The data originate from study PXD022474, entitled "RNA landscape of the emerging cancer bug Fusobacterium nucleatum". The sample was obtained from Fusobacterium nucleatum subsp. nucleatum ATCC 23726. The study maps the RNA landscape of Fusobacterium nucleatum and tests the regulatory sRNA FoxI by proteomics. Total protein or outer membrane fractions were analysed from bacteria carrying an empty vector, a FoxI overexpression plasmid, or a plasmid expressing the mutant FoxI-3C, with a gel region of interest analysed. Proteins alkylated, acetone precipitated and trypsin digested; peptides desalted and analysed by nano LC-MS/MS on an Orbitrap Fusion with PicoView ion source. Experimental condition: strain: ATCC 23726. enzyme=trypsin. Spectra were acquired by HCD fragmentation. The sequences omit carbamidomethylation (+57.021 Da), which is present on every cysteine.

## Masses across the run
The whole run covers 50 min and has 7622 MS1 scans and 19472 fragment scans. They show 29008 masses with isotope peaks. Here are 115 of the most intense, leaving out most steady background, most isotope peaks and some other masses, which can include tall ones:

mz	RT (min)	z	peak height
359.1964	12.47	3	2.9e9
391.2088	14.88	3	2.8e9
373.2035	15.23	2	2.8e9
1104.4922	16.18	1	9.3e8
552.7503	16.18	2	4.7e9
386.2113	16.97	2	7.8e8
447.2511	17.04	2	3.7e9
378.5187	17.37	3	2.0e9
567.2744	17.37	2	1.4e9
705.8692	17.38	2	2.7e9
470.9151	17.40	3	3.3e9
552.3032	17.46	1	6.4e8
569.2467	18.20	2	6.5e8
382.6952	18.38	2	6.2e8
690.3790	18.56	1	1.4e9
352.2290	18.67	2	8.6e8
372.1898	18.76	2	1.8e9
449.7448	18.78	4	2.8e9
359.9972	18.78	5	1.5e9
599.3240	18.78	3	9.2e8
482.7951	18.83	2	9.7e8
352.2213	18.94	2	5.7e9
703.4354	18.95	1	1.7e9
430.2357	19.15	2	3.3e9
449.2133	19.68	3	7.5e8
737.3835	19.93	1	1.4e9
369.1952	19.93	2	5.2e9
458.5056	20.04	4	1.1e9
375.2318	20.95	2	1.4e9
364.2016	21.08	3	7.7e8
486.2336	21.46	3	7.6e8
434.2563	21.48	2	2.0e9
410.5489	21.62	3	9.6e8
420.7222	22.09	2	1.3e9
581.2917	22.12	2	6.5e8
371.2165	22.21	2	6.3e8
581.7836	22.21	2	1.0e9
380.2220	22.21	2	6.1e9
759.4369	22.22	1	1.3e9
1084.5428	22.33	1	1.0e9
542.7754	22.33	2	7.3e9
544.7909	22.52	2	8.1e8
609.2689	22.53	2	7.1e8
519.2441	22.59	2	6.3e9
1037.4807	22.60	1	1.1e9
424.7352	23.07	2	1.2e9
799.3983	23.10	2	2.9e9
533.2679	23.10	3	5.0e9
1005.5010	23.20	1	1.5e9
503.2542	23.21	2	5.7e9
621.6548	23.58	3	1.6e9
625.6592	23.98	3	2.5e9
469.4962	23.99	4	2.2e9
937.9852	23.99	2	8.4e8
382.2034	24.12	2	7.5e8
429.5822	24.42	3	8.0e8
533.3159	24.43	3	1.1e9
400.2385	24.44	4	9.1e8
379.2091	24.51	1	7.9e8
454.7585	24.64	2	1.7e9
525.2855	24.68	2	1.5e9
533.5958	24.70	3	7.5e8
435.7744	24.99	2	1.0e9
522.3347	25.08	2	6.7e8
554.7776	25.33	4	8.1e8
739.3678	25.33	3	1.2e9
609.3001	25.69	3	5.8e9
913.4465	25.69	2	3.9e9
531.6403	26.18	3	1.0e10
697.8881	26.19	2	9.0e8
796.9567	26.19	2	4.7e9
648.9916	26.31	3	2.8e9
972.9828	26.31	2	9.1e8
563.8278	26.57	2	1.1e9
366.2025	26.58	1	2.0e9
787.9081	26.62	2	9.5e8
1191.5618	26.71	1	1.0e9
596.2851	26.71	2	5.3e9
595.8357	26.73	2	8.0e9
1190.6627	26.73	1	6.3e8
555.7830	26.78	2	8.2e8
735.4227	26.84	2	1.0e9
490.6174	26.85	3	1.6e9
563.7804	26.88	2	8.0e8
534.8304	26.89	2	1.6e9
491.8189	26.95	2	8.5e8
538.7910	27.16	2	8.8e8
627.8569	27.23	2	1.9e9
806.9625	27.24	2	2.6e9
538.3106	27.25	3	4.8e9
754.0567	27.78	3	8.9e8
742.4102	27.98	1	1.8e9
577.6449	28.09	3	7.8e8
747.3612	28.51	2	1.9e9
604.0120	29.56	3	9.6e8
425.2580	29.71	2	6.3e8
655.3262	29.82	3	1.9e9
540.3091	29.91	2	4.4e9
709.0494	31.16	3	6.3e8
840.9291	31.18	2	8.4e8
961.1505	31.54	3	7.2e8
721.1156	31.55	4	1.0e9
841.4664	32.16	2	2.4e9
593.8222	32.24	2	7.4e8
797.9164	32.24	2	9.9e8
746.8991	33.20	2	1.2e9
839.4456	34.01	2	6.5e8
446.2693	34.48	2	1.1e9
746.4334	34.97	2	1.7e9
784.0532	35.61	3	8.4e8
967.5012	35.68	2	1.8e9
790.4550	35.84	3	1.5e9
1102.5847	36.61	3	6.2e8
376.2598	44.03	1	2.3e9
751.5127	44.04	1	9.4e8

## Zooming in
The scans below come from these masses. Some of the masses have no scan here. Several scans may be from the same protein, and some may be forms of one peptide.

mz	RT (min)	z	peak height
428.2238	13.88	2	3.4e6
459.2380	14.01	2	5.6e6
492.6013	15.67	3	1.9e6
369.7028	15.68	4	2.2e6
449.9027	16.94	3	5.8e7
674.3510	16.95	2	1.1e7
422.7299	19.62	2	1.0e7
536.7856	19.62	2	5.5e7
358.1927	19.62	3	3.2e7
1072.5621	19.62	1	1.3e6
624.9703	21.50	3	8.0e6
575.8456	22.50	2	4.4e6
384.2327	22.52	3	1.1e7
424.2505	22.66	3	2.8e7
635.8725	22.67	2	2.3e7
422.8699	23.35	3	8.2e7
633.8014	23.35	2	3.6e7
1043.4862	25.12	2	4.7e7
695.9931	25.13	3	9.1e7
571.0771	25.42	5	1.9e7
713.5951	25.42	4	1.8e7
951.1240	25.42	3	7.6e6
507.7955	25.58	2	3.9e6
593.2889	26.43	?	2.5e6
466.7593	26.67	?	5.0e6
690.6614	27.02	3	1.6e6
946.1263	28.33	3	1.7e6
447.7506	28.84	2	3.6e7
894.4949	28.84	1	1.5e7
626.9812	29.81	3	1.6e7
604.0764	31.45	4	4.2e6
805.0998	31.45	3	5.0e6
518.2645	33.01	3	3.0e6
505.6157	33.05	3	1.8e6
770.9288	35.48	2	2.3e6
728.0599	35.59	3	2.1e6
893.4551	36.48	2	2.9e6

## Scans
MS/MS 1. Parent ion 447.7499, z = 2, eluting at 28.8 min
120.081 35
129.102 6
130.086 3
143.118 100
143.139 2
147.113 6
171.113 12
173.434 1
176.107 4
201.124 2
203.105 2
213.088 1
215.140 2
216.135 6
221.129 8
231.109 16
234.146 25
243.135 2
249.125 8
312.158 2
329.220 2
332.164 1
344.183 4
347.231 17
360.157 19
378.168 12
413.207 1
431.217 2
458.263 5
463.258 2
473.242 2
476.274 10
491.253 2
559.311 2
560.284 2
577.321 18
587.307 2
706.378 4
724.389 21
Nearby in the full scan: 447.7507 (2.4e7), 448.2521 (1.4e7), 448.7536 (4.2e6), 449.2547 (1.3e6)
Assignment: GIFTELSK (0.99)
Protein: Phenylalanine--tRNA ligase alpha subunit (pheS, Q8RHB4)
Fragment ions: 143.118 (a2), 120.081 (immonium F), 234.146 (y2), 724.389 (y6), 360.157 (internal-FTE-H2O), 577.321 (y5), 347.231 (y3), 378.168 (internal-FTE), 171.113 (b2), 476.274 (y4), 249.125 (internal-FT), 221.129 (internal-FT-CO), 147.113 (y1), 129.102 (y1-H2O), 216.135 (y2-H2O), 458.263 (y4-H2O), 344.183 (internal-TEL), 706.378 (y6-H2O), 130.086 (y1-NH3), 491.253 (internal-IFTE), 431.217 (internal-TELS), 559.311 (y5-H2O), 243.135 (internal-EL), 201.124 (internal-LS), 329.220 (y3-H2O), 215.140 (internal-EL-CO)

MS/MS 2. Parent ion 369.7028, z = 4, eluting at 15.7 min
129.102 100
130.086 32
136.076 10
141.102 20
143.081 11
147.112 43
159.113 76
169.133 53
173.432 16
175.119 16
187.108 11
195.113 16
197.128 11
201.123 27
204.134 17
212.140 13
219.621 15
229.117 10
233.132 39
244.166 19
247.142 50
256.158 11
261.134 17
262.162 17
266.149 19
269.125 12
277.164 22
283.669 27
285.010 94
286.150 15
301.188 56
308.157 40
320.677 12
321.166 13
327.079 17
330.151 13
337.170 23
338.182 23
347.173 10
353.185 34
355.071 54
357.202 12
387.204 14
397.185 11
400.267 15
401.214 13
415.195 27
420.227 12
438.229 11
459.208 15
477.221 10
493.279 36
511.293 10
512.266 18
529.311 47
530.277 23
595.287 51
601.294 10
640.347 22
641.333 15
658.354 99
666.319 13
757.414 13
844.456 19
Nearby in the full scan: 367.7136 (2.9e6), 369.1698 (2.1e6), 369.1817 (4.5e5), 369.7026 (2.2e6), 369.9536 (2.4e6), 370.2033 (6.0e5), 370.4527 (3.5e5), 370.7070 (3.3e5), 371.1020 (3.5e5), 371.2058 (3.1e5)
Assignment: KM[Oxidation]KDLSVEERPK (0.99)
Protein: Phenylalanine--tRNA ligase alpha subunit (pheS, Q8RHB4)
Fragment ions: 129.102 (y1-H2O), 658.354 (y5), 529.311 (y4), 147.112 (y1), 308.157 (b5-NH3^2+), 130.086 (y1-NH3), 415.195 (internal-EER), 640.347 (y5-H2O), 244.166 (y2), 844.456 (y7), 400.267 (y3), 641.333 (y5-NH3), 387.204 (b3-NH3), 212.140 (b2-CH4SO), 321.166 (y5-NH3^2+), 401.214 (b7-NH3^2+), 757.414 (y6), 320.677 (y5-H2O^2+), 397.185 (internal-EER-H2O), 511.293 (y4-H2O)

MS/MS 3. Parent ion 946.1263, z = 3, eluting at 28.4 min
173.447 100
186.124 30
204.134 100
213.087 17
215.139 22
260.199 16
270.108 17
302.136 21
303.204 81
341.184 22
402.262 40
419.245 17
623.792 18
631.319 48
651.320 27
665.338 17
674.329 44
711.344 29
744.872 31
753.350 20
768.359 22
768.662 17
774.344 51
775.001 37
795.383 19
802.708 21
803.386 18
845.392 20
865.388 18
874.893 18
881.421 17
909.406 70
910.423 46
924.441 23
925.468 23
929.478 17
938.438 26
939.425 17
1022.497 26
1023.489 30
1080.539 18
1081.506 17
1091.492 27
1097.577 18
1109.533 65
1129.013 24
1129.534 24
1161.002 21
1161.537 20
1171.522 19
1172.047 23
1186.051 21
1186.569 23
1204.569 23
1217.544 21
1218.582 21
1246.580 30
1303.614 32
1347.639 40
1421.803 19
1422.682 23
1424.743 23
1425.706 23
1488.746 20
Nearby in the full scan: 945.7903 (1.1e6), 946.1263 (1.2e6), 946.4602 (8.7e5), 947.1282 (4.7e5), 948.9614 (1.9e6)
Assignment: VYRPDYDISHTPM[Oxidation]FHQMEGLVVGK picked at isotope +1 (0.95)
Protein: Phenylalanine--tRNA ligase alpha subunit (pheS, Q8RHB4)
Fragment ions: 204.134 (y2), 303.204 (y3), 909.406 (b7), 1109.533 (b9), 631.319 (b5), 674.329 (b11^2+), 1347.639 (b11), 744.872 (y13^2+), 1246.580 (b10), 186.124 (y2-H2O), 1022.497 (b8), 938.438 (b15^2+), 1424.743 (y13-CH4SO), 1161.002 (b19^2+), 1217.544 (b20^2+), 1488.746 (y13), 795.383 (y14^2+), 1080.539 (y10-NH3), 623.792 (b10^2+), 1097.577 (y10), 881.421 (a7), 419.245 (b3)

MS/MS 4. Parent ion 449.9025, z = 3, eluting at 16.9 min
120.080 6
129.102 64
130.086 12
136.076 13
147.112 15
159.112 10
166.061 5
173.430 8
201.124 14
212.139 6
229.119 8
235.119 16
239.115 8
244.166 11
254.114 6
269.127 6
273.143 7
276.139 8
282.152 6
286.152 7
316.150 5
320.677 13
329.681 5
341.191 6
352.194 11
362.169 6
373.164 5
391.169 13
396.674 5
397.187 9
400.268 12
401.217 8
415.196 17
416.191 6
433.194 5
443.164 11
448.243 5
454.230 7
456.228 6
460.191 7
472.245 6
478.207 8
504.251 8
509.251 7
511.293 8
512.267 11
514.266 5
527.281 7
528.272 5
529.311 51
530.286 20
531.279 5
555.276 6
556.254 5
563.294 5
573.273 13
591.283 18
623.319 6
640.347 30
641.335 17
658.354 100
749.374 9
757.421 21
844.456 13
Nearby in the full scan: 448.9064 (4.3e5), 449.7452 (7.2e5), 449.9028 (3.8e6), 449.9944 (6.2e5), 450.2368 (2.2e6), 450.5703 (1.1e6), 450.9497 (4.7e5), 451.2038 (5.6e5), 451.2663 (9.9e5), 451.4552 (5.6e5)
Relative to scan 2, the neutral mass is about 128.10 Da lighter. Shared peaks include scan 2's y1, y2, y3, y4, y5, y6 and y7.
Assignment: M[Oxidation]KDLSVEERPK (0.99)
Protein: Phenylalanine--tRNA ligase alpha subunit (pheS, Q8RHB4)
Fragment ions: 658.354 (y5), 129.102 (y1-H2O), 529.311 (y4), 640.347 (y5-H2O), 757.421 (y6), 591.283 (b5), 415.196 (internal-EER), 147.112 (y1), 201.124 (internal-LS), 573.273 (b5-H2O), 844.456 (y7), 391.169 (b3), 320.677 (y5-H2O^2+), 400.268 (y3), 130.086 (y1-NH3), 244.166 (y2), 397.187 (internal-EER-H2O), 504.251 (b4), 229.119 (internal-DL), 276.139 (b2), 527.281 (b5-CH4SO), 286.152 (internal-ER), 212.139 (b2-CH4SO), 329.681 (y5^2+), 528.272 (y9-NH3^2+), 514.266 (internal-VEER), 316.150 (internal-DLS)

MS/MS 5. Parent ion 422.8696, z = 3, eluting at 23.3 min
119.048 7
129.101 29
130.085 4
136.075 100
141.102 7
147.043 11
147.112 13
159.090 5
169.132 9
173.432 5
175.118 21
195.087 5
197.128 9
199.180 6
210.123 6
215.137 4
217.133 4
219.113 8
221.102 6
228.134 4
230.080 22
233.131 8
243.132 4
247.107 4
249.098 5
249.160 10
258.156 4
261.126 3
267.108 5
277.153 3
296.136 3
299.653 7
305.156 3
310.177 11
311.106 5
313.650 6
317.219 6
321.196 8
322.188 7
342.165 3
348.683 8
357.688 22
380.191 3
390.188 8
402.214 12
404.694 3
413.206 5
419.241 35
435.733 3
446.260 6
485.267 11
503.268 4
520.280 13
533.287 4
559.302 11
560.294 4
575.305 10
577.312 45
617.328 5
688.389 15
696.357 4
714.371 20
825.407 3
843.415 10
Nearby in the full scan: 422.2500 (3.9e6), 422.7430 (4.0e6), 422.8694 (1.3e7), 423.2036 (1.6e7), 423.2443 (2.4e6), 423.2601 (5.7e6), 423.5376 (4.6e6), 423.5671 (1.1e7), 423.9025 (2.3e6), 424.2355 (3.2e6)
Assignment: YM[Oxidation]LEHGTPFR (0.99)
Protein: Phenylalanine--tRNA ligase alpha subunit (pheS, Q8RHB4)
Fragment ions: 136.075 (immonium Y), 577.312 (y5), 419.241 (y3), 357.688 (y6^2+), 175.118 (y1), 714.371 (y6), 520.280 (y4), 402.214 (y3-NH3), 559.302 (y5-H2O), 843.415 (y7), 233.131 (internal-M[Oxidation]L-CO), 348.683 (y6-H2O^2+), 322.188 (y2), 210.123 (y3^2+), 413.206 (y7-H2O^2+), 311.106 (b2), 249.098 (internal-EH-H2O), 267.108 (internal-EH), 195.087 (internal-HG), 503.268 (y4-NH3), 696.357 (y6-H2O), 215.137 (internal-LE-CO), 247.107 (b2-CH4SO), 243.132 (internal-LE), 305.156 (y2-NH3), 261.126 (internal-M[Oxidation]L), 825.407 (y7-H2O), 296.136 (internal-HGT), 380.191 (internal-LEH)

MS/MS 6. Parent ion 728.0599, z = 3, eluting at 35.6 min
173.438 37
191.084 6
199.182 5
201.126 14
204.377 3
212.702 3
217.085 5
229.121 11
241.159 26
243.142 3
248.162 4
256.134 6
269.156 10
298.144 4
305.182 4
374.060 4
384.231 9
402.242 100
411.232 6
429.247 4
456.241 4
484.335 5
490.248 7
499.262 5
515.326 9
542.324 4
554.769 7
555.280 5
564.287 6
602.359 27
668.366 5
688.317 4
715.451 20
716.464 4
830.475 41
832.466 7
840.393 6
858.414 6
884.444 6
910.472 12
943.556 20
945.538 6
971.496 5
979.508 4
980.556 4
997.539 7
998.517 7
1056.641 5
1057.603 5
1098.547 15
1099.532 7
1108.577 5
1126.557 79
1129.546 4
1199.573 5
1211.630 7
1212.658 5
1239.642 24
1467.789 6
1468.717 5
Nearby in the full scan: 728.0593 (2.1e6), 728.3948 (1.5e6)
Assignment: [Delta:H(2)C(2)]-ELNERLESEIIDISLPGTK (0.80)
Protein: Phenylalanine--tRNA ligase alpha subunit (pheS, Q8RHB4), if the peptide is right
Fragment ions: 402.242 (y4), 1126.557 (b9), 830.475 (y8), 602.359 (y6), 241.159 (a2), 1239.642 (b10), 943.556 (y9), 715.451 (y7), 201.126 (internal-IS), 910.472 (b7), 229.121 (internal-ID), 269.156 (b2), 384.231 (y4-H2O), 515.326 (y5), 490.248 (b8-H2O^2+), 554.769 (b9-H2O^2+), 256.134 (internal-PGT), 217.085 (internal-ES), 499.262 (b8^2+), 1056.641 (y10), 979.508 (b8-H2O), 305.182 (y3), 248.162 (y2)

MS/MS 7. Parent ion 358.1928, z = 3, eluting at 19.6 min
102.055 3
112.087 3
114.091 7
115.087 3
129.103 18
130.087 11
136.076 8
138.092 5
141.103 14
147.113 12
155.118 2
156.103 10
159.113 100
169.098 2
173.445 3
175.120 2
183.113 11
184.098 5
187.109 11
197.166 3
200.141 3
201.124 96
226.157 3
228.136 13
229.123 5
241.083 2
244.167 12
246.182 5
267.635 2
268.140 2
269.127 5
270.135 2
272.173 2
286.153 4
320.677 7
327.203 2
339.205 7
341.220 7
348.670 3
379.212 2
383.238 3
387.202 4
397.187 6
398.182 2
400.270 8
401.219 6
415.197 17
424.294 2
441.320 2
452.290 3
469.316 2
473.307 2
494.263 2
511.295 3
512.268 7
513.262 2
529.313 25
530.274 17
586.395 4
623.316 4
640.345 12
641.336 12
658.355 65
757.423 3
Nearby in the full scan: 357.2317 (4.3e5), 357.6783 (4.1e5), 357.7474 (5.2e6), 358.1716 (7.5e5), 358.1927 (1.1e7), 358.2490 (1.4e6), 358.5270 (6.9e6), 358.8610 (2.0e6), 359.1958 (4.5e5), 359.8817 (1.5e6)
Compared with scan 4, the neutral mass is about 275.13 Da lighter. Recurring here: scan 4's y1, y2, y3, y4, y5 and y6. Moved by the same mass: that scan's b4 to 229.123 (b2 here).
Assignment: DLSVEERPK (0.99)
Protein: Phenylalanine--tRNA ligase alpha subunit (pheS, Q8RHB4)
Fragment ions: 159.113 (internal-SV-CO), 201.124 (a2), 658.355 (y5), 529.313 (y4), 129.103 (y1-H2O), 415.197 (internal-EER), 244.167 (y2), 640.345 (y5-H2O), 147.113 (y1), 641.336 (y5-NH3), 187.109 (internal-SV), 130.087 (y1-NH3), 400.270 (y3), 320.677 (y5-H2O^2+), 397.187 (internal-EER-H2O), 229.123 (b2), 286.153 (internal-ER), 383.238 (y3-NH3), 112.087 (immonium R-NH3), 511.295 (y4-H2O), 226.157 (y2-H2O), 757.423 (y6), 102.055 (immonium E), 268.140 (internal-ER-H2O), 379.212 (y6^2+), 169.098 (internal-SV-H2O)

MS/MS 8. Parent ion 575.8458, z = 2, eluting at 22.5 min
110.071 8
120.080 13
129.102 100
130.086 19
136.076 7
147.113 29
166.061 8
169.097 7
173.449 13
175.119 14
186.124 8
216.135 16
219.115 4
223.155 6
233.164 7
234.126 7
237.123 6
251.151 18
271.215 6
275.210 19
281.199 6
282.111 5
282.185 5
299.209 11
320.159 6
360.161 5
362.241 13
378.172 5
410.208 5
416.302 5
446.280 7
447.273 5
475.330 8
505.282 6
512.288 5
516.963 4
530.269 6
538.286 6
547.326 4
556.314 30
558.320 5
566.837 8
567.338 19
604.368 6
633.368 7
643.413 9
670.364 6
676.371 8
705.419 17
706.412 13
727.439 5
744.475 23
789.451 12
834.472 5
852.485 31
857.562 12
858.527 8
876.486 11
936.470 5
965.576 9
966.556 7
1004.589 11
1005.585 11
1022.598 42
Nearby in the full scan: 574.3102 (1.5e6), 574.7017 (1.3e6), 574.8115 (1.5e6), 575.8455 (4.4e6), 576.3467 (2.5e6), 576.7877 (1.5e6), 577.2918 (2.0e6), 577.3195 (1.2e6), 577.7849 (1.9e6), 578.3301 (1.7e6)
Assignment: KGIFTELSKK (0.99)
Protein: Phenylalanine--tRNA ligase alpha subunit (pheS, Q8RHB4)
Fragment ions: 129.102 (y1-H2O), 1022.598 (y9), 852.485 (y7), 147.113 (y1), 275.210 (y2), 130.086 (y1-NH3), 567.338 (precursor-NH3^2+), 705.419 (y6), 216.135 (internal-SK), 362.241 (y3), 120.080 (immonium F), 789.451 (b7), 876.486 (b8), 1005.585 (b9 isotope), 1004.589 (b9), 299.209 (b3), 965.576 (y8), 475.330 (y4), 676.371 (b6), 186.124 (b2), 566.837 (precursor-H2O^2+), 446.280 (b4), 169.097 (b2-NH3), 604.368 (y5), 281.199 (b3-H2O), 271.215 (a3), 282.185 (b3-NH3), 834.472 (y7-H2O), 547.326 (b5)

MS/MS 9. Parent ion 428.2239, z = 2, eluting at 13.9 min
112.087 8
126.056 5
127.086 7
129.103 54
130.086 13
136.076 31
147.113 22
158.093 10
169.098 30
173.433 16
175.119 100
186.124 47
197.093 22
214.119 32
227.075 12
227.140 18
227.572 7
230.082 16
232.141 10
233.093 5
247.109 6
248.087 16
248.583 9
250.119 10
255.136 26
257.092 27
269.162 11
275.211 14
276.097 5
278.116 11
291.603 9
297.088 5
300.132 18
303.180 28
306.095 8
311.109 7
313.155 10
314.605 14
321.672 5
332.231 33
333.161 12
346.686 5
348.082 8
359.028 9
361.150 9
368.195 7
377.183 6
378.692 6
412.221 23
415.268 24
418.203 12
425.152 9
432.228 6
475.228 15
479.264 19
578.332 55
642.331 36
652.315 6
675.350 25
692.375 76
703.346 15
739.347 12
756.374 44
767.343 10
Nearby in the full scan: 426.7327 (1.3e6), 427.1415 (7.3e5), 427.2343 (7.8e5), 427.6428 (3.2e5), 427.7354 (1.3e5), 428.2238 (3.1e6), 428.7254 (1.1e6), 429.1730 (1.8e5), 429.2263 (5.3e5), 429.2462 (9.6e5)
Assignment: VNYM[Oxidation]GKK (0.99)
Protein: Phenylalanine--tRNA ligase alpha subunit (pheS, Q8RHB4)
Fragment ions: 692.375 (y6-CH4SO), 578.332 (y5-CH4SO), 129.103 (y1-H2O), 186.124 (a2), 756.374 (y6), 642.331 (y5), 332.231 (y3), 214.119 (b2), 136.076 (immonium Y), 415.268 (y4-CH4SO), 147.113 (y1), 197.093 (b2-NH3), 479.264 (y4), 275.211 (y2), 130.086 (y1-NH3), 739.347 (y6-NH3), 333.161 (internal-M[Oxidation]GK), 313.155 (y5-NH3^2+), 425.152 (internal-NYM[Oxidation]), 378.692 (y6^2+), 377.183 (b3), 321.672 (y5^2+)

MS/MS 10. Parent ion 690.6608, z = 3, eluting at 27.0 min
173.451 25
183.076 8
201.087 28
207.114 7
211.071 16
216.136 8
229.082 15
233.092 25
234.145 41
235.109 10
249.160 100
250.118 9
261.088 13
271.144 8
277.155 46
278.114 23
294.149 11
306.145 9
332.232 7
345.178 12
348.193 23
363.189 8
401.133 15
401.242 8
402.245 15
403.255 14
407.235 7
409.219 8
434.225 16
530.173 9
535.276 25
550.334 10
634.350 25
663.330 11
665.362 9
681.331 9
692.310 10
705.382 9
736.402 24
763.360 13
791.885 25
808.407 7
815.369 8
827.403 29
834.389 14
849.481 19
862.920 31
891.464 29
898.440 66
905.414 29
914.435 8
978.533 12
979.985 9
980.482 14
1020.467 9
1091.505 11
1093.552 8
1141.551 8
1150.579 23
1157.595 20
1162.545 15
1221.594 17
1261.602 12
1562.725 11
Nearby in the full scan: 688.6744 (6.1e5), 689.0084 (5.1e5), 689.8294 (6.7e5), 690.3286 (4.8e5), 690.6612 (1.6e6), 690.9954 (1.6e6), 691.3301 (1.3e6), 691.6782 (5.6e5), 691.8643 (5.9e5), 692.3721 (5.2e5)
Assignment: YNYGTIHPINETMELM[Oxidation]K (0.90)
Protein: Phenylalanine--tRNA ligase alpha subunit (pheS, Q8RHB4)
Fragment ions: 278.114 (b2), 1221.594 (y10), 261.088 (b2-NH3), 294.149 (y2), 250.118 (a2), 407.235 (y3)
Probably co-isolated: LYAAAGAEYRNWAVTAESK (3+), giving 234.145 (y2), 277.155 (b2), 348.193 (b3), 363.189 (y3), 434.225 (y4), 535.276 (y5), 705.382 (y7)

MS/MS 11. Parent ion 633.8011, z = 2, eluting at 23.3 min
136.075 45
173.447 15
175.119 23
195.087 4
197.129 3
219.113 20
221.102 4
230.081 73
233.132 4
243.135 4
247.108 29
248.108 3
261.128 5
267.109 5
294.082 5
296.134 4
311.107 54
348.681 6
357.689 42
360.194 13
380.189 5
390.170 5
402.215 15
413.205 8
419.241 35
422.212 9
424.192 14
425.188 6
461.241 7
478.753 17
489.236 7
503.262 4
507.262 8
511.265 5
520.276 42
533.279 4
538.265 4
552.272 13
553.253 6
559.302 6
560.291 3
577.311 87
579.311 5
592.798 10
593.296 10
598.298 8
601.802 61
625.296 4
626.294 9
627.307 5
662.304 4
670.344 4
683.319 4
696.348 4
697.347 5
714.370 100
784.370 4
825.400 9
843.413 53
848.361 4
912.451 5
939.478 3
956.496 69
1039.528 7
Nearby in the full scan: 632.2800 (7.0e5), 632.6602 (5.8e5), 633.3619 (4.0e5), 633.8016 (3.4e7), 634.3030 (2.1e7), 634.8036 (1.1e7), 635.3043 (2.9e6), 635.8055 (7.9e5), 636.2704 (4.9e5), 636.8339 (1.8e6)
The same neutral mass as scan 5, at another charge and at about the same time. Recurring here: that scan's b2, y1, y3, y5, y6, y6^2+ and y7.
Assignment: YM[Oxidation]LEHGTPFR (0.99)
Protein: Phenylalanine--tRNA ligase alpha subunit (pheS, Q8RHB4)
Fragment ions: 714.370 (y6), 577.311 (y5), 956.496 (y8), 601.802 (precursor-CH4SO^2+), 311.107 (b2), 843.413 (y7), 136.075 (immonium Y), 357.689 (y6^2+), 419.241 (y3), 247.108 (b2-CH4SO), 175.119 (y1), 478.753 (y8^2+), 402.215 (y3-NH3), 424.192 (b3), 552.272 (y9^2+), 360.194 (b3-CH4SO), 626.294 (b5-CH4SO), 422.212 (y7^2+), 825.400 (y7-H2O), 413.205 (y7-H2O^2+), 1039.528 (y9-CH4SO), 489.236 (b4-CH4SO), 559.302 (y5-H2O), 348.681 (y6-H2O^2+), 697.347 (y6-NH3), 267.109 (internal-EH), 261.128 (internal-M[Oxidation]L), 390.170 (internal-M[Oxidation]LE), 784.370 (b7-CH4SO), 195.087 (internal-HG), 848.361 (b7), 243.135 (internal-LE), 233.132 (internal-M[Oxidation]L-CO), 503.262 (y4-NH3), 296.134 (internal-HGT), 683.319 (b6-CH4SO), 939.478 (y8-NH3)

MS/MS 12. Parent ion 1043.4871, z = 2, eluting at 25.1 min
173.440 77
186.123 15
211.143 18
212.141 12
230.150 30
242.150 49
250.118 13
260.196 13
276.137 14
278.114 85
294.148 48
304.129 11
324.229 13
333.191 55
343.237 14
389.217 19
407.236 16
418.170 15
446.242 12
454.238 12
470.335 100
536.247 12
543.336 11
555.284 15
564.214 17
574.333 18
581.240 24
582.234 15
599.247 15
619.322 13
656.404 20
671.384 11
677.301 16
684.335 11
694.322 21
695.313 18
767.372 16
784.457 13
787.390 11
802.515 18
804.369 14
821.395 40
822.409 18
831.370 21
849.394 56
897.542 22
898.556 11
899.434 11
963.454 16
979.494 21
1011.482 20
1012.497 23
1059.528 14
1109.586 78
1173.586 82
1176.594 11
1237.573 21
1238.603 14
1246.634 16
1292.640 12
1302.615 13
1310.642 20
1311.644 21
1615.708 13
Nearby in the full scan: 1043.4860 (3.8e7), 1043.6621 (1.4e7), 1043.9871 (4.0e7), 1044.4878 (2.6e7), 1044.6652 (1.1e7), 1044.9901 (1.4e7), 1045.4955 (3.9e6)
Against scan 10, the neutral mass is about 16.00 Da heavier. Recurring here: scan 10's b2, y2 and y3. Moved by the same mass: that scan's y10 to 1237.573.
Assignment: YNYGTIHPINETM[Oxidation]ELM[Oxidation]K (0.99)
Protein: Phenylalanine--tRNA ligase alpha subunit (pheS, Q8RHB4)
Fragment ions: 278.114 (b2), 1173.586 (b10), 849.394 (b7), 294.148 (y2), 821.395 (a7), 230.150 (y2-CH4SO), 581.240 (b5-H2O), 831.370 (b7-H2O), 1237.573 (y10), 1311.644 (y11-CH4SO isotope), 694.322 (b6-H2O), 1310.642 (y11-CH4SO), 1011.482 (precursor-CH4SO^2+), 695.313 (b6-NH3), 407.236 (y3), 599.247 (b5), 276.137 (y2-H2O), 343.237 (y3-CH4SO), 1059.528 (b9), 250.118 (a2), 1302.615 (b11)

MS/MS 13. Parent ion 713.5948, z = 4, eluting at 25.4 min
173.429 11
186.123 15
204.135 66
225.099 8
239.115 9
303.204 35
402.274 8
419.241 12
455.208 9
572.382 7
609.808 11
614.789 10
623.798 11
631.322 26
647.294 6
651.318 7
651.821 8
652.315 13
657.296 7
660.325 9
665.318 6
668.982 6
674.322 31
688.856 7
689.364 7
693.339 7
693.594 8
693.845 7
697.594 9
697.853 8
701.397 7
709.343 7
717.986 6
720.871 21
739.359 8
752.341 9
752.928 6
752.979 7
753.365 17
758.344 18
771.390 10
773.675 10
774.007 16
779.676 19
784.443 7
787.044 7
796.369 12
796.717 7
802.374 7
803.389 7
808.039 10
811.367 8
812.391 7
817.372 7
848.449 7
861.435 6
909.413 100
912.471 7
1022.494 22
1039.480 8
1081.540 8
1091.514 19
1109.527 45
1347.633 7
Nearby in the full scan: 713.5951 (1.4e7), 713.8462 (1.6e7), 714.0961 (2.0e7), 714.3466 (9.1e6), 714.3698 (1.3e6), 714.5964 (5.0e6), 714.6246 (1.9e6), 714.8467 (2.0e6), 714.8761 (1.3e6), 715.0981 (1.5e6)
Assignment: VYRPDYDISHTPM[Oxidation]FHQM[Oxidation]EGLVVGK (0.99)
Protein: Phenylalanine--tRNA ligase alpha subunit (pheS, Q8RHB4)
Fragment ions: 909.413 (b7), 204.135 (y2), 1109.527 (b9), 303.204 (y3), 674.322 (b11^2+), 631.322 (b5), 1022.494 (b8), 1091.514 (b9-H2O), 779.676 (b19^3+), 186.123 (y2-H2O), 419.241 (b3), 796.369 (b13^2+), 623.798 (b10^2+), 771.390 (y14-CH4SO^2+), 614.789 (b10-H2O^2+), 697.594 (precursor-CH4SO^4+), 455.208 (b7^2+), 239.115 (internal-HT), 225.099 (internal-SH), 402.274 (y4), 1081.540 (a9), 803.389 (y14^2+), 848.449 (y8), 572.382 (y6), 1347.633 (b11), 817.372 (b20^3+), 709.343 (precursor-NH3^4+), 665.318 (b11-H2O^2+)

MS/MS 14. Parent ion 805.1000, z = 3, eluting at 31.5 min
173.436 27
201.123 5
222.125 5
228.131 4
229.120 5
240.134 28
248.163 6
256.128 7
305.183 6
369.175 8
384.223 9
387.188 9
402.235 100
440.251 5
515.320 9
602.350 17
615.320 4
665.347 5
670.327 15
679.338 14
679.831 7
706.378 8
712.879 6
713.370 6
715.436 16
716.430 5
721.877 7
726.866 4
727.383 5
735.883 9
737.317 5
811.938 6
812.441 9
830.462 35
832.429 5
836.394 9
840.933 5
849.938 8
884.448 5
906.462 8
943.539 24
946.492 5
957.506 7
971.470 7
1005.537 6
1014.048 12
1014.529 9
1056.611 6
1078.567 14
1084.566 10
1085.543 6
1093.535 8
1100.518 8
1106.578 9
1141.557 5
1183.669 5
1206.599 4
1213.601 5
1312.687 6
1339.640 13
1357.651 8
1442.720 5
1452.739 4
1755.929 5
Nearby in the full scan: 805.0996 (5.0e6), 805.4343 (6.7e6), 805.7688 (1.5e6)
Assignment: EKELNERLESEIIDISLPGTK (0.99)
Protein: Phenylalanine--tRNA ligase alpha subunit (pheS, Q8RHB4)
Fragment ions: 402.235 (y4), 830.462 (y8), 240.134 (b2-H2O), 943.539 (y9), 602.350 (y6), 715.436 (y7), 670.327 (b11-H2O^2+), 1078.567 (y19^2+), 679.338 (b11^2+), 1339.640 (b11-H2O), 1014.048 (y18^2+), 384.223 (y4-H2O), 515.320 (y5), 812.441 (y8-H2O), 387.188 (b3), 735.883 (b12^2+), 849.938 (b14^2+), 1357.651 (b11), 369.175 (b3-H2O), 906.462 (b15^2+), 256.128 (internal-PGT), 957.506 (y17^2+), 305.183 (y3), 1056.611 (y10), 248.163 (y2), 1005.537 (y18-NH3^2+), 840.933 (b14-H2O^2+), 201.123 (internal-IS), 229.120 (internal-ID), 1452.739 (b12-H2O), 726.866 (b12-H2O^2+)

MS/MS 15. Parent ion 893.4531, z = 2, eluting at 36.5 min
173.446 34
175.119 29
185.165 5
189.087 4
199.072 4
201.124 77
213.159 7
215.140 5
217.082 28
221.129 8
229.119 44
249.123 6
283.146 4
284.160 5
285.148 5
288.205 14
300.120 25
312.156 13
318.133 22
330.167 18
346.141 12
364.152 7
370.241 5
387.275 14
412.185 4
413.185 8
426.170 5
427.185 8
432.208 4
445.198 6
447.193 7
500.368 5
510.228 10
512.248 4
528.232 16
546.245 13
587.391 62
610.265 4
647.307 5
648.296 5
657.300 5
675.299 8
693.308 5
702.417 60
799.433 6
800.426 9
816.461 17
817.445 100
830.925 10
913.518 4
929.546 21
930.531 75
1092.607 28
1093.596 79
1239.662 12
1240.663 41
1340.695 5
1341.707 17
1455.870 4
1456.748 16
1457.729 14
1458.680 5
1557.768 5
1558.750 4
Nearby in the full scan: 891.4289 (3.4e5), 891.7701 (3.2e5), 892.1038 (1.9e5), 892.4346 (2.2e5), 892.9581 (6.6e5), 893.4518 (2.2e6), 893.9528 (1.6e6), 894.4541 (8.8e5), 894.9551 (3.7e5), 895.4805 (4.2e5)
Assignment: DLTDTFYLN[Deamidated]DSIVLR (0.98)
Protein: Phenylalanine--tRNA ligase alpha subunit (pheS, Q8RHB4)
Fragment ions: 817.445 (y7), 1093.596 (y9), 201.124 (a2), 930.531 (y8), 587.391 (y5), 702.417 (y6), 229.119 (b2), 1240.663 (y10), 175.119 (y1), 217.082 (internal-TD), 300.120 (internal-TDT-H2O), 318.133 (internal-TDT), 330.167 (b3), 1341.707 (y11), 1456.748 (y12), 528.232 (b5-H2O), 387.275 (y3), 288.205 (y2), 312.156 (b3-H2O), 546.245 (b5), 346.141 (internal-DTF-H2O), 800.426 (y7-NH3), 221.129 (internal-TF-CO), 427.185 (b4-H2O), 675.299 (b6-H2O), 213.159 (internal-IV), 364.152 (internal-DTF), 445.198 (b4), 799.433 (y7-H2O), 249.123 (internal-TF), 1557.768 (y13), 185.165 (internal-IV-CO), 215.140 (internal-LT), 693.308 (b6), 370.241 (y3-NH3), 189.087 (internal-TD-CO), 412.185 (internal-TFY), 199.072 (internal-TD-H2O)

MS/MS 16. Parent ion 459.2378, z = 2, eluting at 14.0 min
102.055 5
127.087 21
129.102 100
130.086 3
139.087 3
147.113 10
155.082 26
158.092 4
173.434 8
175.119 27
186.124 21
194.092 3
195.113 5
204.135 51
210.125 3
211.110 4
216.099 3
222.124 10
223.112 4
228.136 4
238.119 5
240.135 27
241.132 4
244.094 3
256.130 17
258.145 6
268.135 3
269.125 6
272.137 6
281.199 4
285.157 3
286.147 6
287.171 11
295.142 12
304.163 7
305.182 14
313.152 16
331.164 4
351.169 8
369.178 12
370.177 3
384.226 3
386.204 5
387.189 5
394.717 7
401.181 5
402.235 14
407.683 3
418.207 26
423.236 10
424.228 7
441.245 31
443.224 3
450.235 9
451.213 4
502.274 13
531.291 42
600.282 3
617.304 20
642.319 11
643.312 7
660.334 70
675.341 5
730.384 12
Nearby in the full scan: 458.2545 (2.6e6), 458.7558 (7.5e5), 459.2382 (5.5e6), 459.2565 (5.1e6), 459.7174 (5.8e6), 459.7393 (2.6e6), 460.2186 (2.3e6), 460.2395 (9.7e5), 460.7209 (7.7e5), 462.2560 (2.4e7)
Assignment: EKELNER (0.99)
Protein: Phenylalanine--tRNA ligase alpha subunit (pheS, Q8RHB4)
Fragment ions: 660.334 (y5), 531.291 (y4), 175.119 (y1), 240.135 (b2-H2O), 418.207 (y3), 369.178 (b3-H2O), 642.319 (y5-H2O), 450.235 (precursor-H2O^2+), 643.312 (y5-NH3), 304.163 (y2), 394.717 (y6^2+), 258.145 (b2), 401.181 (y3-NH3), 386.204 (y6-NH3^2+), 102.055 (a1), 387.189 (b3), 158.092 (y1-NH3)

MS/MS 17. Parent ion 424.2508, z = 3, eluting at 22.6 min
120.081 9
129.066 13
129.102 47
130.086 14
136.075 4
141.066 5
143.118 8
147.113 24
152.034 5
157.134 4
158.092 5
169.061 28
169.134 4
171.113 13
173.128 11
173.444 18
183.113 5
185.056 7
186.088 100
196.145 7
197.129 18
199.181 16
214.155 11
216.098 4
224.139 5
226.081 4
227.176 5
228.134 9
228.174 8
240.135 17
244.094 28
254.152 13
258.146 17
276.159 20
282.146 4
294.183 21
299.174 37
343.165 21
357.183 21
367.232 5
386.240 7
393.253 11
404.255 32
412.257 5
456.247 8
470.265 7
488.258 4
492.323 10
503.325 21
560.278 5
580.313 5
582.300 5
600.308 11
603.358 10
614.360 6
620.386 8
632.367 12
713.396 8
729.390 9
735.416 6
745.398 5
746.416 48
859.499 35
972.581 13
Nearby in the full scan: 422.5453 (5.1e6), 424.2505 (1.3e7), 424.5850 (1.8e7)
Assignment: IGQIINEVKEK (0.99)
Protein: Phenylalanine--tRNA ligase alpha subunit (pheS, Q8RHB4)
Fragment ions: 746.416 (y6), 129.102 (y1-H2O), 299.174 (b3), 859.499 (y7), 404.255 (y3), 147.113 (y1), 343.165 (internal-NEV), 503.325 (y4), 276.159 (y2), 258.146 (y2-H2O), 130.086 (y1-NH3), 171.113 (b2), 972.581 (y8), 632.367 (y5), 729.390 (y6-NH3), 143.118 (a2), 456.247 (internal-INEV), 470.265 (internal-IINE), 386.240 (y3-H2O), 614.360 (y5-H2O), 412.257 (b4), 282.146 (b3-NH3)

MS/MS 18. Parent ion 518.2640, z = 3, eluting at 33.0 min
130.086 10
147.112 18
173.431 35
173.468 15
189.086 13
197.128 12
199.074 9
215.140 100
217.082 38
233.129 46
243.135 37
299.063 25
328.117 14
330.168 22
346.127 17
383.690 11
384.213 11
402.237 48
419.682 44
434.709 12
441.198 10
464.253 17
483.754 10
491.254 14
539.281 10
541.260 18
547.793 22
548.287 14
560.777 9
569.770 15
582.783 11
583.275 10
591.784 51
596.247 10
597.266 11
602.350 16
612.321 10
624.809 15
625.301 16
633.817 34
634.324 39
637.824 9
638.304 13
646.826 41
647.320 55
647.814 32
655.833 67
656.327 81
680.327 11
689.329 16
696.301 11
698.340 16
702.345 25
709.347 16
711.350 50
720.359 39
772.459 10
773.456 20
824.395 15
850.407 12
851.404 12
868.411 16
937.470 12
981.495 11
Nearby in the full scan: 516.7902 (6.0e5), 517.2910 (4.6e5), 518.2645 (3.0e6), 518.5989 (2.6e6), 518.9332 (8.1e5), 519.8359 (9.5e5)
Assignment: LESEIIDISLPGTK with a calcium ion in place of two protons (+37.947 Da); the site is not settled (0.90)
Protein: Phenylalanine--tRNA ligase alpha subunit (pheS, Q8RHB4)
Fragment ions: 215.140 (a2), 655.833 (y12^2+), 647.320 (y12-NH3^2+), 711.350 (y13-H2O^2+), 402.237 (y4), 646.826 (y12-H2O^2+), 720.359 (y13^2+), 217.082 (internal-ES), 243.135 (b2), 547.793 (y10^2+), 330.168 (b3), 147.112 (y1), 346.127 (internal-ESE), 868.411 (y8), 602.350 (y6), 328.117 (internal-ESE-H2O), 491.254 (y9^2+), 189.086 (internal-ES-CO), 851.404 (y8-H2O isotope), 434.709 (y8^2+), 850.407 (y8-H2O), 981.495 (y9), 441.198 (b4-H2O), 130.086 (y1-NH3), 539.281 (y10-NH3^2+), 612.321 (y11^2+), 199.074 (internal-ES-H2O)

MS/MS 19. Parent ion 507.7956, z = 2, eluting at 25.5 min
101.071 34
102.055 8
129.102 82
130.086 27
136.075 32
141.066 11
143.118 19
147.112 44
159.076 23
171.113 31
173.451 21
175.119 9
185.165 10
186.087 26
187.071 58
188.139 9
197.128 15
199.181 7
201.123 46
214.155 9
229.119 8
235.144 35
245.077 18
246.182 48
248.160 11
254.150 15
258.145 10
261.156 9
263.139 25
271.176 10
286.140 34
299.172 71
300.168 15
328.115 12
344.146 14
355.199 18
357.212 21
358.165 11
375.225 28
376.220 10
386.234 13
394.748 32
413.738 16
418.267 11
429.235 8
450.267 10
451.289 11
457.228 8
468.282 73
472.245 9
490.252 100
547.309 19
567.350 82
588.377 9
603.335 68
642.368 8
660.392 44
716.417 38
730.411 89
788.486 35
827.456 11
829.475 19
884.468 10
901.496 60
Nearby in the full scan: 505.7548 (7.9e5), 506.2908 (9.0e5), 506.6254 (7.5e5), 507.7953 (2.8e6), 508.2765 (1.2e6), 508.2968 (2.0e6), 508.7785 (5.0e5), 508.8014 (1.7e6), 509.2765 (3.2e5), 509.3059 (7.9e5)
Against scan 17, this peptide measures about 256.15 Da lighter. Recurring here: scan 17's b2, b3 and y1. Moved by the same mass: scan 17's y6 to 490.252 (y4 here), y7 to 603.335 (y5 here), y8 to 716.417 (y6 here).
Assignment: IGQIIN[Deamidated]EVK (0.99)
Protein: Phenylalanine--tRNA ligase alpha subunit (pheS, Q8RHB4)
Fragment ions: 490.252 (y4), 129.102 (y1-H2O), 299.172 (b3), 603.335 (y5), 901.496 (y8), 246.182 (y2), 147.112 (y1), 716.417 (y6), 101.071 (immonium Q), 171.113 (b2), 375.225 (y3), 130.086 (y1-NH3), 357.212 (y3-H2O), 143.118 (a2), 413.738 (y7-H2O^2+), 344.146 (internal-N[Deamidated]EV), 827.456 (y7-NH3), 884.468 (y8-NH3), 271.176 (a3), 472.245 (y4-H2O), 457.228 (internal-IN[Deamidated]EV), 102.055 (immonium E)

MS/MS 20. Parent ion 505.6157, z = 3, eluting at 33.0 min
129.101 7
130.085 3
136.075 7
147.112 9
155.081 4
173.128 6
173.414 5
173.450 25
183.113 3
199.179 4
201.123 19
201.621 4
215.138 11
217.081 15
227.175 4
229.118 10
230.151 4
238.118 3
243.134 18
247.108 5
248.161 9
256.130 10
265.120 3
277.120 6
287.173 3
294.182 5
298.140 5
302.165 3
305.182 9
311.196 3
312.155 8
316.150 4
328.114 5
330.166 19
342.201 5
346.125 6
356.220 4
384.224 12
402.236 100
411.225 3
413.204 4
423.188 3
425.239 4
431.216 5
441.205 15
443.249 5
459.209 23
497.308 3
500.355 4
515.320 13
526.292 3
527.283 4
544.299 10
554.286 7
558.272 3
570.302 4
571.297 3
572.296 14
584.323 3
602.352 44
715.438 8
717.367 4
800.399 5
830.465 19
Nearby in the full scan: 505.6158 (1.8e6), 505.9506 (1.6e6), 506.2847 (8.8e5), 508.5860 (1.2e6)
Relative to scan 18, this peptide measures about 37.94 Da lighter. Recurring here: that scan's b2, b3, y1, y4 and y6. Moved by the same mass: scan 18's y8 to 830.465.
Assignment: LESEIIDISLPGTK (0.99)
Protein: Phenylalanine--tRNA ligase alpha subunit (pheS, Q8RHB4)
Fragment ions: 402.236 (y4), 602.352 (y6), 459.209 (b4), 830.465 (y8), 201.123 (internal-IS), 330.166 (b3), 243.134 (b2), 217.081 (internal-ES), 572.296 (b5), 515.320 (y5), 384.224 (y4-H2O), 215.138 (a2), 256.130 (internal-PGT), 544.299 (a5), 229.118 (internal-ID), 248.161 (y2), 305.182 (y3), 147.112 (y1), 312.155 (b3-H2O), 715.438 (y7), 554.286 (b5-H2O), 129.101 (y1-H2O), 346.125 (internal-ESE), 173.128 (internal-IS-CO), 328.114 (internal-ESE-H2O), 800.399 (b7), 431.216 (a4), 443.249 (internal-SEII), 298.140 (internal-DIS-H2O), 342.201 (internal-IID), 155.081 (internal-PG), 201.621 (y4^2+), 227.175 (internal-II), 316.150 (internal-DIS), 230.151 (y2-H2O), 356.220 (internal-EII), 199.179 (internal-II-CO), 497.308 (y5-H2O), 130.085 (y1-NH3), 183.113 (internal-IS-H2O), 238.118 (internal-PGT-H2O), 287.173 (y3-H2O)

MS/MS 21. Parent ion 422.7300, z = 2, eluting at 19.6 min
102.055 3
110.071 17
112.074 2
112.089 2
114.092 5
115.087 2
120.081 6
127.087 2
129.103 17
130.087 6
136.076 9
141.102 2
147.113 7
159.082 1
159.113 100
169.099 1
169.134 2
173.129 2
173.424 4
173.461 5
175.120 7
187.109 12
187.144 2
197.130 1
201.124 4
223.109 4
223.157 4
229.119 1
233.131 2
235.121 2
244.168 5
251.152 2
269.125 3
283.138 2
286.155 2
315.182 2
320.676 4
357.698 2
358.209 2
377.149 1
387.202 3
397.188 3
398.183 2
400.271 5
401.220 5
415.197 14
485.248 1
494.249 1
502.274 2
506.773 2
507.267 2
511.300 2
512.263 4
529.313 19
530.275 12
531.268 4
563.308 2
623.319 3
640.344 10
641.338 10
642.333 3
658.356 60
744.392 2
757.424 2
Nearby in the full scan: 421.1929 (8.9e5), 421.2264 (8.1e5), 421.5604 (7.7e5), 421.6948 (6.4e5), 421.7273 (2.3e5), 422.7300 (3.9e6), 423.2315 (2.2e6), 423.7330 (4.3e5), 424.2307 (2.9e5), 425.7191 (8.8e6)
Relative to scan 7, this peptide measures about 228.11 Da lighter. The two peak together, so the shorter may have broken off the longer in the ion source. Shared peaks include that scan's y1, y2, y3, y4, y5 and y6.
Assignment: SVEERPK (0.99)
Protein: Phenylalanine--tRNA ligase alpha subunit (pheS, Q8RHB4)
Fragment ions: 159.113 (a2), 658.356 (y5), 529.313 (y4), 129.103 (y1-H2O), 415.197 (internal-EER), 187.109 (b2), 640.344 (y5-H2O), 147.113 (y1), 130.087 (y1-NH3), 244.168 (y2), 400.271 (y3), 320.676 (y5-H2O^2+), 201.124 (internal-VE-CO), 102.055 (immonium E), 397.188 (internal-EER-H2O), 286.155 (internal-ER), 757.424 (y6), 511.300 (y4-H2O), 112.089 (immonium R-NH3), 229.119 (internal-VE), 169.099 (b2-H2O)

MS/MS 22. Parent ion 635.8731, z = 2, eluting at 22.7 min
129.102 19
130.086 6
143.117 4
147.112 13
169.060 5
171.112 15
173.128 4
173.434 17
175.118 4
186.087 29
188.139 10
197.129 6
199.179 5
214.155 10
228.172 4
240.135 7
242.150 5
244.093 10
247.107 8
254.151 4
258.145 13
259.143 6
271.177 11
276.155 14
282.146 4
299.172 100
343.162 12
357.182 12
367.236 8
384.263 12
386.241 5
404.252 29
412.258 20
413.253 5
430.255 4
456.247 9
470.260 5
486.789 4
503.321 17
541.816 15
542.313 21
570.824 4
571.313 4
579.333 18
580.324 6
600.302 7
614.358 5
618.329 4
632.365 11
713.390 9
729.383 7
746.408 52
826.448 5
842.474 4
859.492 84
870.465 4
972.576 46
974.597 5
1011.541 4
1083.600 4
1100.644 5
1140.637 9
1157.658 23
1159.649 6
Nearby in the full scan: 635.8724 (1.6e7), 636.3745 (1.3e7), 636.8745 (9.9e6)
Same neutral mass as scan 17, in a different charge state and at about the same time. The peaks in common include that scan's y1, y2, y3, y4, y5, y6, y7 and y8.
Assignment: IGQIINEVKEK (0.99)
Protein: Phenylalanine--tRNA ligase alpha subunit (pheS, Q8RHB4)
Fragment ions: 299.172 (b3), 859.492 (y7), 746.408 (y6), 972.576 (y8), 404.252 (y3), 186.087 (internal-GQ), 1157.658 (y10), 542.313 (y9-NH3^2+), 412.258 (b4), 129.102 (y1-H2O), 579.333 (y10^2+), 503.321 (y4), 541.816 (y9-H2O^2+), 171.112 (b2), 276.155 (y2), 147.112 (y1), 258.145 (y2-H2O), 384.263 (a4), 343.162 (internal-NEV), 632.365 (y5), 271.177 (a3), 214.155 (internal-QI-CO), 244.093 (internal-NE), 456.247 (internal-INEV), 1140.637 (y10-NH3), 729.383 (y6-NH3), 130.086 (y1-NH3), 242.150 (internal-QI), 470.260 (internal-IINE), 386.241 (y3-H2O), 1100.644 (y9), 614.358 (y5-H2O), 486.789 (y8^2+), 143.117 (a2), 228.172 (internal-VK), 570.824 (y10-NH3^2+), 282.146 (b3-NH3), 1083.600 (y9-NH3)

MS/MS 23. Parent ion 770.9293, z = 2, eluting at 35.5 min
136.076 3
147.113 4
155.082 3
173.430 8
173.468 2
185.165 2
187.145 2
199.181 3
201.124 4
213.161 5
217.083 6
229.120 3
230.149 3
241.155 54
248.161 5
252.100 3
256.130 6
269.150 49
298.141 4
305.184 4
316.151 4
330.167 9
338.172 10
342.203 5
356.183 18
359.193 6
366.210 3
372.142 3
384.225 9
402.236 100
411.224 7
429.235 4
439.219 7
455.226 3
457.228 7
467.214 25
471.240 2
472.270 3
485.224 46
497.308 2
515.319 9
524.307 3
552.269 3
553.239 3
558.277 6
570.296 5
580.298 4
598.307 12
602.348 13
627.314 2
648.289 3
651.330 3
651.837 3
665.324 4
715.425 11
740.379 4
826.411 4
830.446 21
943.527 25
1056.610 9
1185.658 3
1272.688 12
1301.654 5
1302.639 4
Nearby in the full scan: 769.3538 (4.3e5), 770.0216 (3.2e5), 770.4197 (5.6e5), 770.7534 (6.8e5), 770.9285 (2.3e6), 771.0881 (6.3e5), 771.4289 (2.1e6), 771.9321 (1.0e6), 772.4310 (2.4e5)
Relative to scan 20, the neutral mass is about 26.02 Da heavier. The peaks in common include scan 20's y1, y2, y3, y4, y5, y6, y7 and y8. Moved by the same mass: that scan's b2 to 269.150, b3 to 356.183, b4 to 485.224, b5 to 598.307, b7 to 826.411.
Assignment: [Delta:H(2)C(2)]-LESEIIDISLPGTK (0.90)
Protein: Phenylalanine--tRNA ligase alpha subunit (pheS, Q8RHB4)
Fragment ions: 402.236 (y4), 241.155 (a2), 269.150 (b2), 485.224 (b4), 943.527 (y9), 467.214 (b4-H2O), 830.446 (y8), 356.183 (b3), 602.348 (y6), 1272.688 (y12), 598.307 (b5), 715.425 (y7), 338.172 (b3-H2O), 330.167 (internal-SEI), 1056.610 (y10), 515.319 (y5), 384.225 (y4-H2O), 457.228 (a4), 256.130 (internal-PGT), 217.083 (internal-ES), 342.203 (internal-IID), 248.161 (y2), 316.151 (internal-DIS), 201.124 (internal-IS), 826.411 (b7), 580.298 (b5-H2O), 298.141 (internal-DIS-H2O), 305.184 (y3), 147.113 (y1), 429.235 (internal-IDIS), 472.270 (y9^2+), 1185.658 (y11), 229.120 (internal-ID), 155.082 (internal-PG), 230.149 (y2-H2O), 497.308 (y5-H2O), 471.240 (internal-EIID)

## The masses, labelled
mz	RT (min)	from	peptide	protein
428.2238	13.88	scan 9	VNYM[Oxidation]GKK	pheS
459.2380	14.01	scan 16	EKELNER	pheS
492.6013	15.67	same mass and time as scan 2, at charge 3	KM[Oxidation]KDLSVEERPK	pheS
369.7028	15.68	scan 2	KM[Oxidation]KDLSVEERPK	pheS
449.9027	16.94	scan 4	M[Oxidation]KDLSVEERPK	pheS
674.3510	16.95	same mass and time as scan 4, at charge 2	M[Oxidation]KDLSVEERPK	pheS
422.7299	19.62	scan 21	SVEERPK	pheS
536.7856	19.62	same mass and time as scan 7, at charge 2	DLSVEERPK	pheS
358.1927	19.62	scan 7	DLSVEERPK	pheS
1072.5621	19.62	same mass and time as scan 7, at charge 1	DLSVEERPK	pheS
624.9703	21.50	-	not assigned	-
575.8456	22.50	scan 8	KGIFTELSKK	pheS
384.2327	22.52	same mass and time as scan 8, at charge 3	KGIFTELSKK	pheS
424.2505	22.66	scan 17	IGQIINEVKEK	pheS
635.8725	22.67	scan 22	IGQIINEVKEK	pheS
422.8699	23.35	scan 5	YM[Oxidation]LEHGTPFR	pheS
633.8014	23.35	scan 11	YM[Oxidation]LEHGTPFR	pheS
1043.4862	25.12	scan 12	YNYGTIHPINETM[Oxidation]ELM[Oxidation]K	pheS
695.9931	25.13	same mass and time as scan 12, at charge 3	YNYGTIHPINETM[Oxidation]ELM[Oxidation]K	pheS
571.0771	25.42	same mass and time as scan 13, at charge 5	VYRPDYDISHTPM[Oxidation]FHQM[Oxidation]EGLVVGK	pheS
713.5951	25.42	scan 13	VYRPDYDISHTPM[Oxidation]FHQM[Oxidation]EGLVVGK	pheS
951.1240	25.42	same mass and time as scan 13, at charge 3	VYRPDYDISHTPM[Oxidation]FHQM[Oxidation]EGLVVGK	pheS
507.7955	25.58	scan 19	IGQIIN[Deamidated]EVK	pheS
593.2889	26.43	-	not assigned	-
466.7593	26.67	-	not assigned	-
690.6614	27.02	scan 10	YNYGTIHPINETMELM[Oxidation]K	pheS
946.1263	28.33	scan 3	VYRPDYDISHTPM[Oxidation]FHQMEGLVVGK picked at isotope +1	pheS
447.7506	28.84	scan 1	GIFTELSK	pheS
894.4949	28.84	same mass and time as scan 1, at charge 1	GIFTELSK	pheS
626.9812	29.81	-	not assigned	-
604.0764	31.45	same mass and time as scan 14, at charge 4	EKELNERLESEIIDISLPGTK	pheS
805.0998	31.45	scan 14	EKELNERLESEIIDISLPGTK	pheS
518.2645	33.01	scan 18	LESEIIDISLPGTK with a calcium ion in place of two protons (+37.947 Da) (unlocalised)	pheS
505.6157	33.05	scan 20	LESEIIDISLPGTK	pheS
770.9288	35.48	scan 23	[Delta:H(2)C(2)]-LESEIIDISLPGTK	pheS
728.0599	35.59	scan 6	[Delta:H(2)C(2)]-ELNERLESEIIDISLPGTK (uncertain)	pheS, if the peptide is right
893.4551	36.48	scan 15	DLTDTFYLN[Deamidated]DSIVLR	pheS

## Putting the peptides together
- Scans 1, 2, 3, 4, 5, 7, 8, 9, 10, 11, 12, 13, 14, 15, 16, 17, 18, 19, 20, 21, 22 and 23: 16 peptides of Phenylalanine--tRNA ligase alpha subunit (pheS, Q8RHB4). These scans cover residues 30-67, 81-118, 154-168, 178-187 and 194-217 of its 338 residues. Scan 6 may belong here too.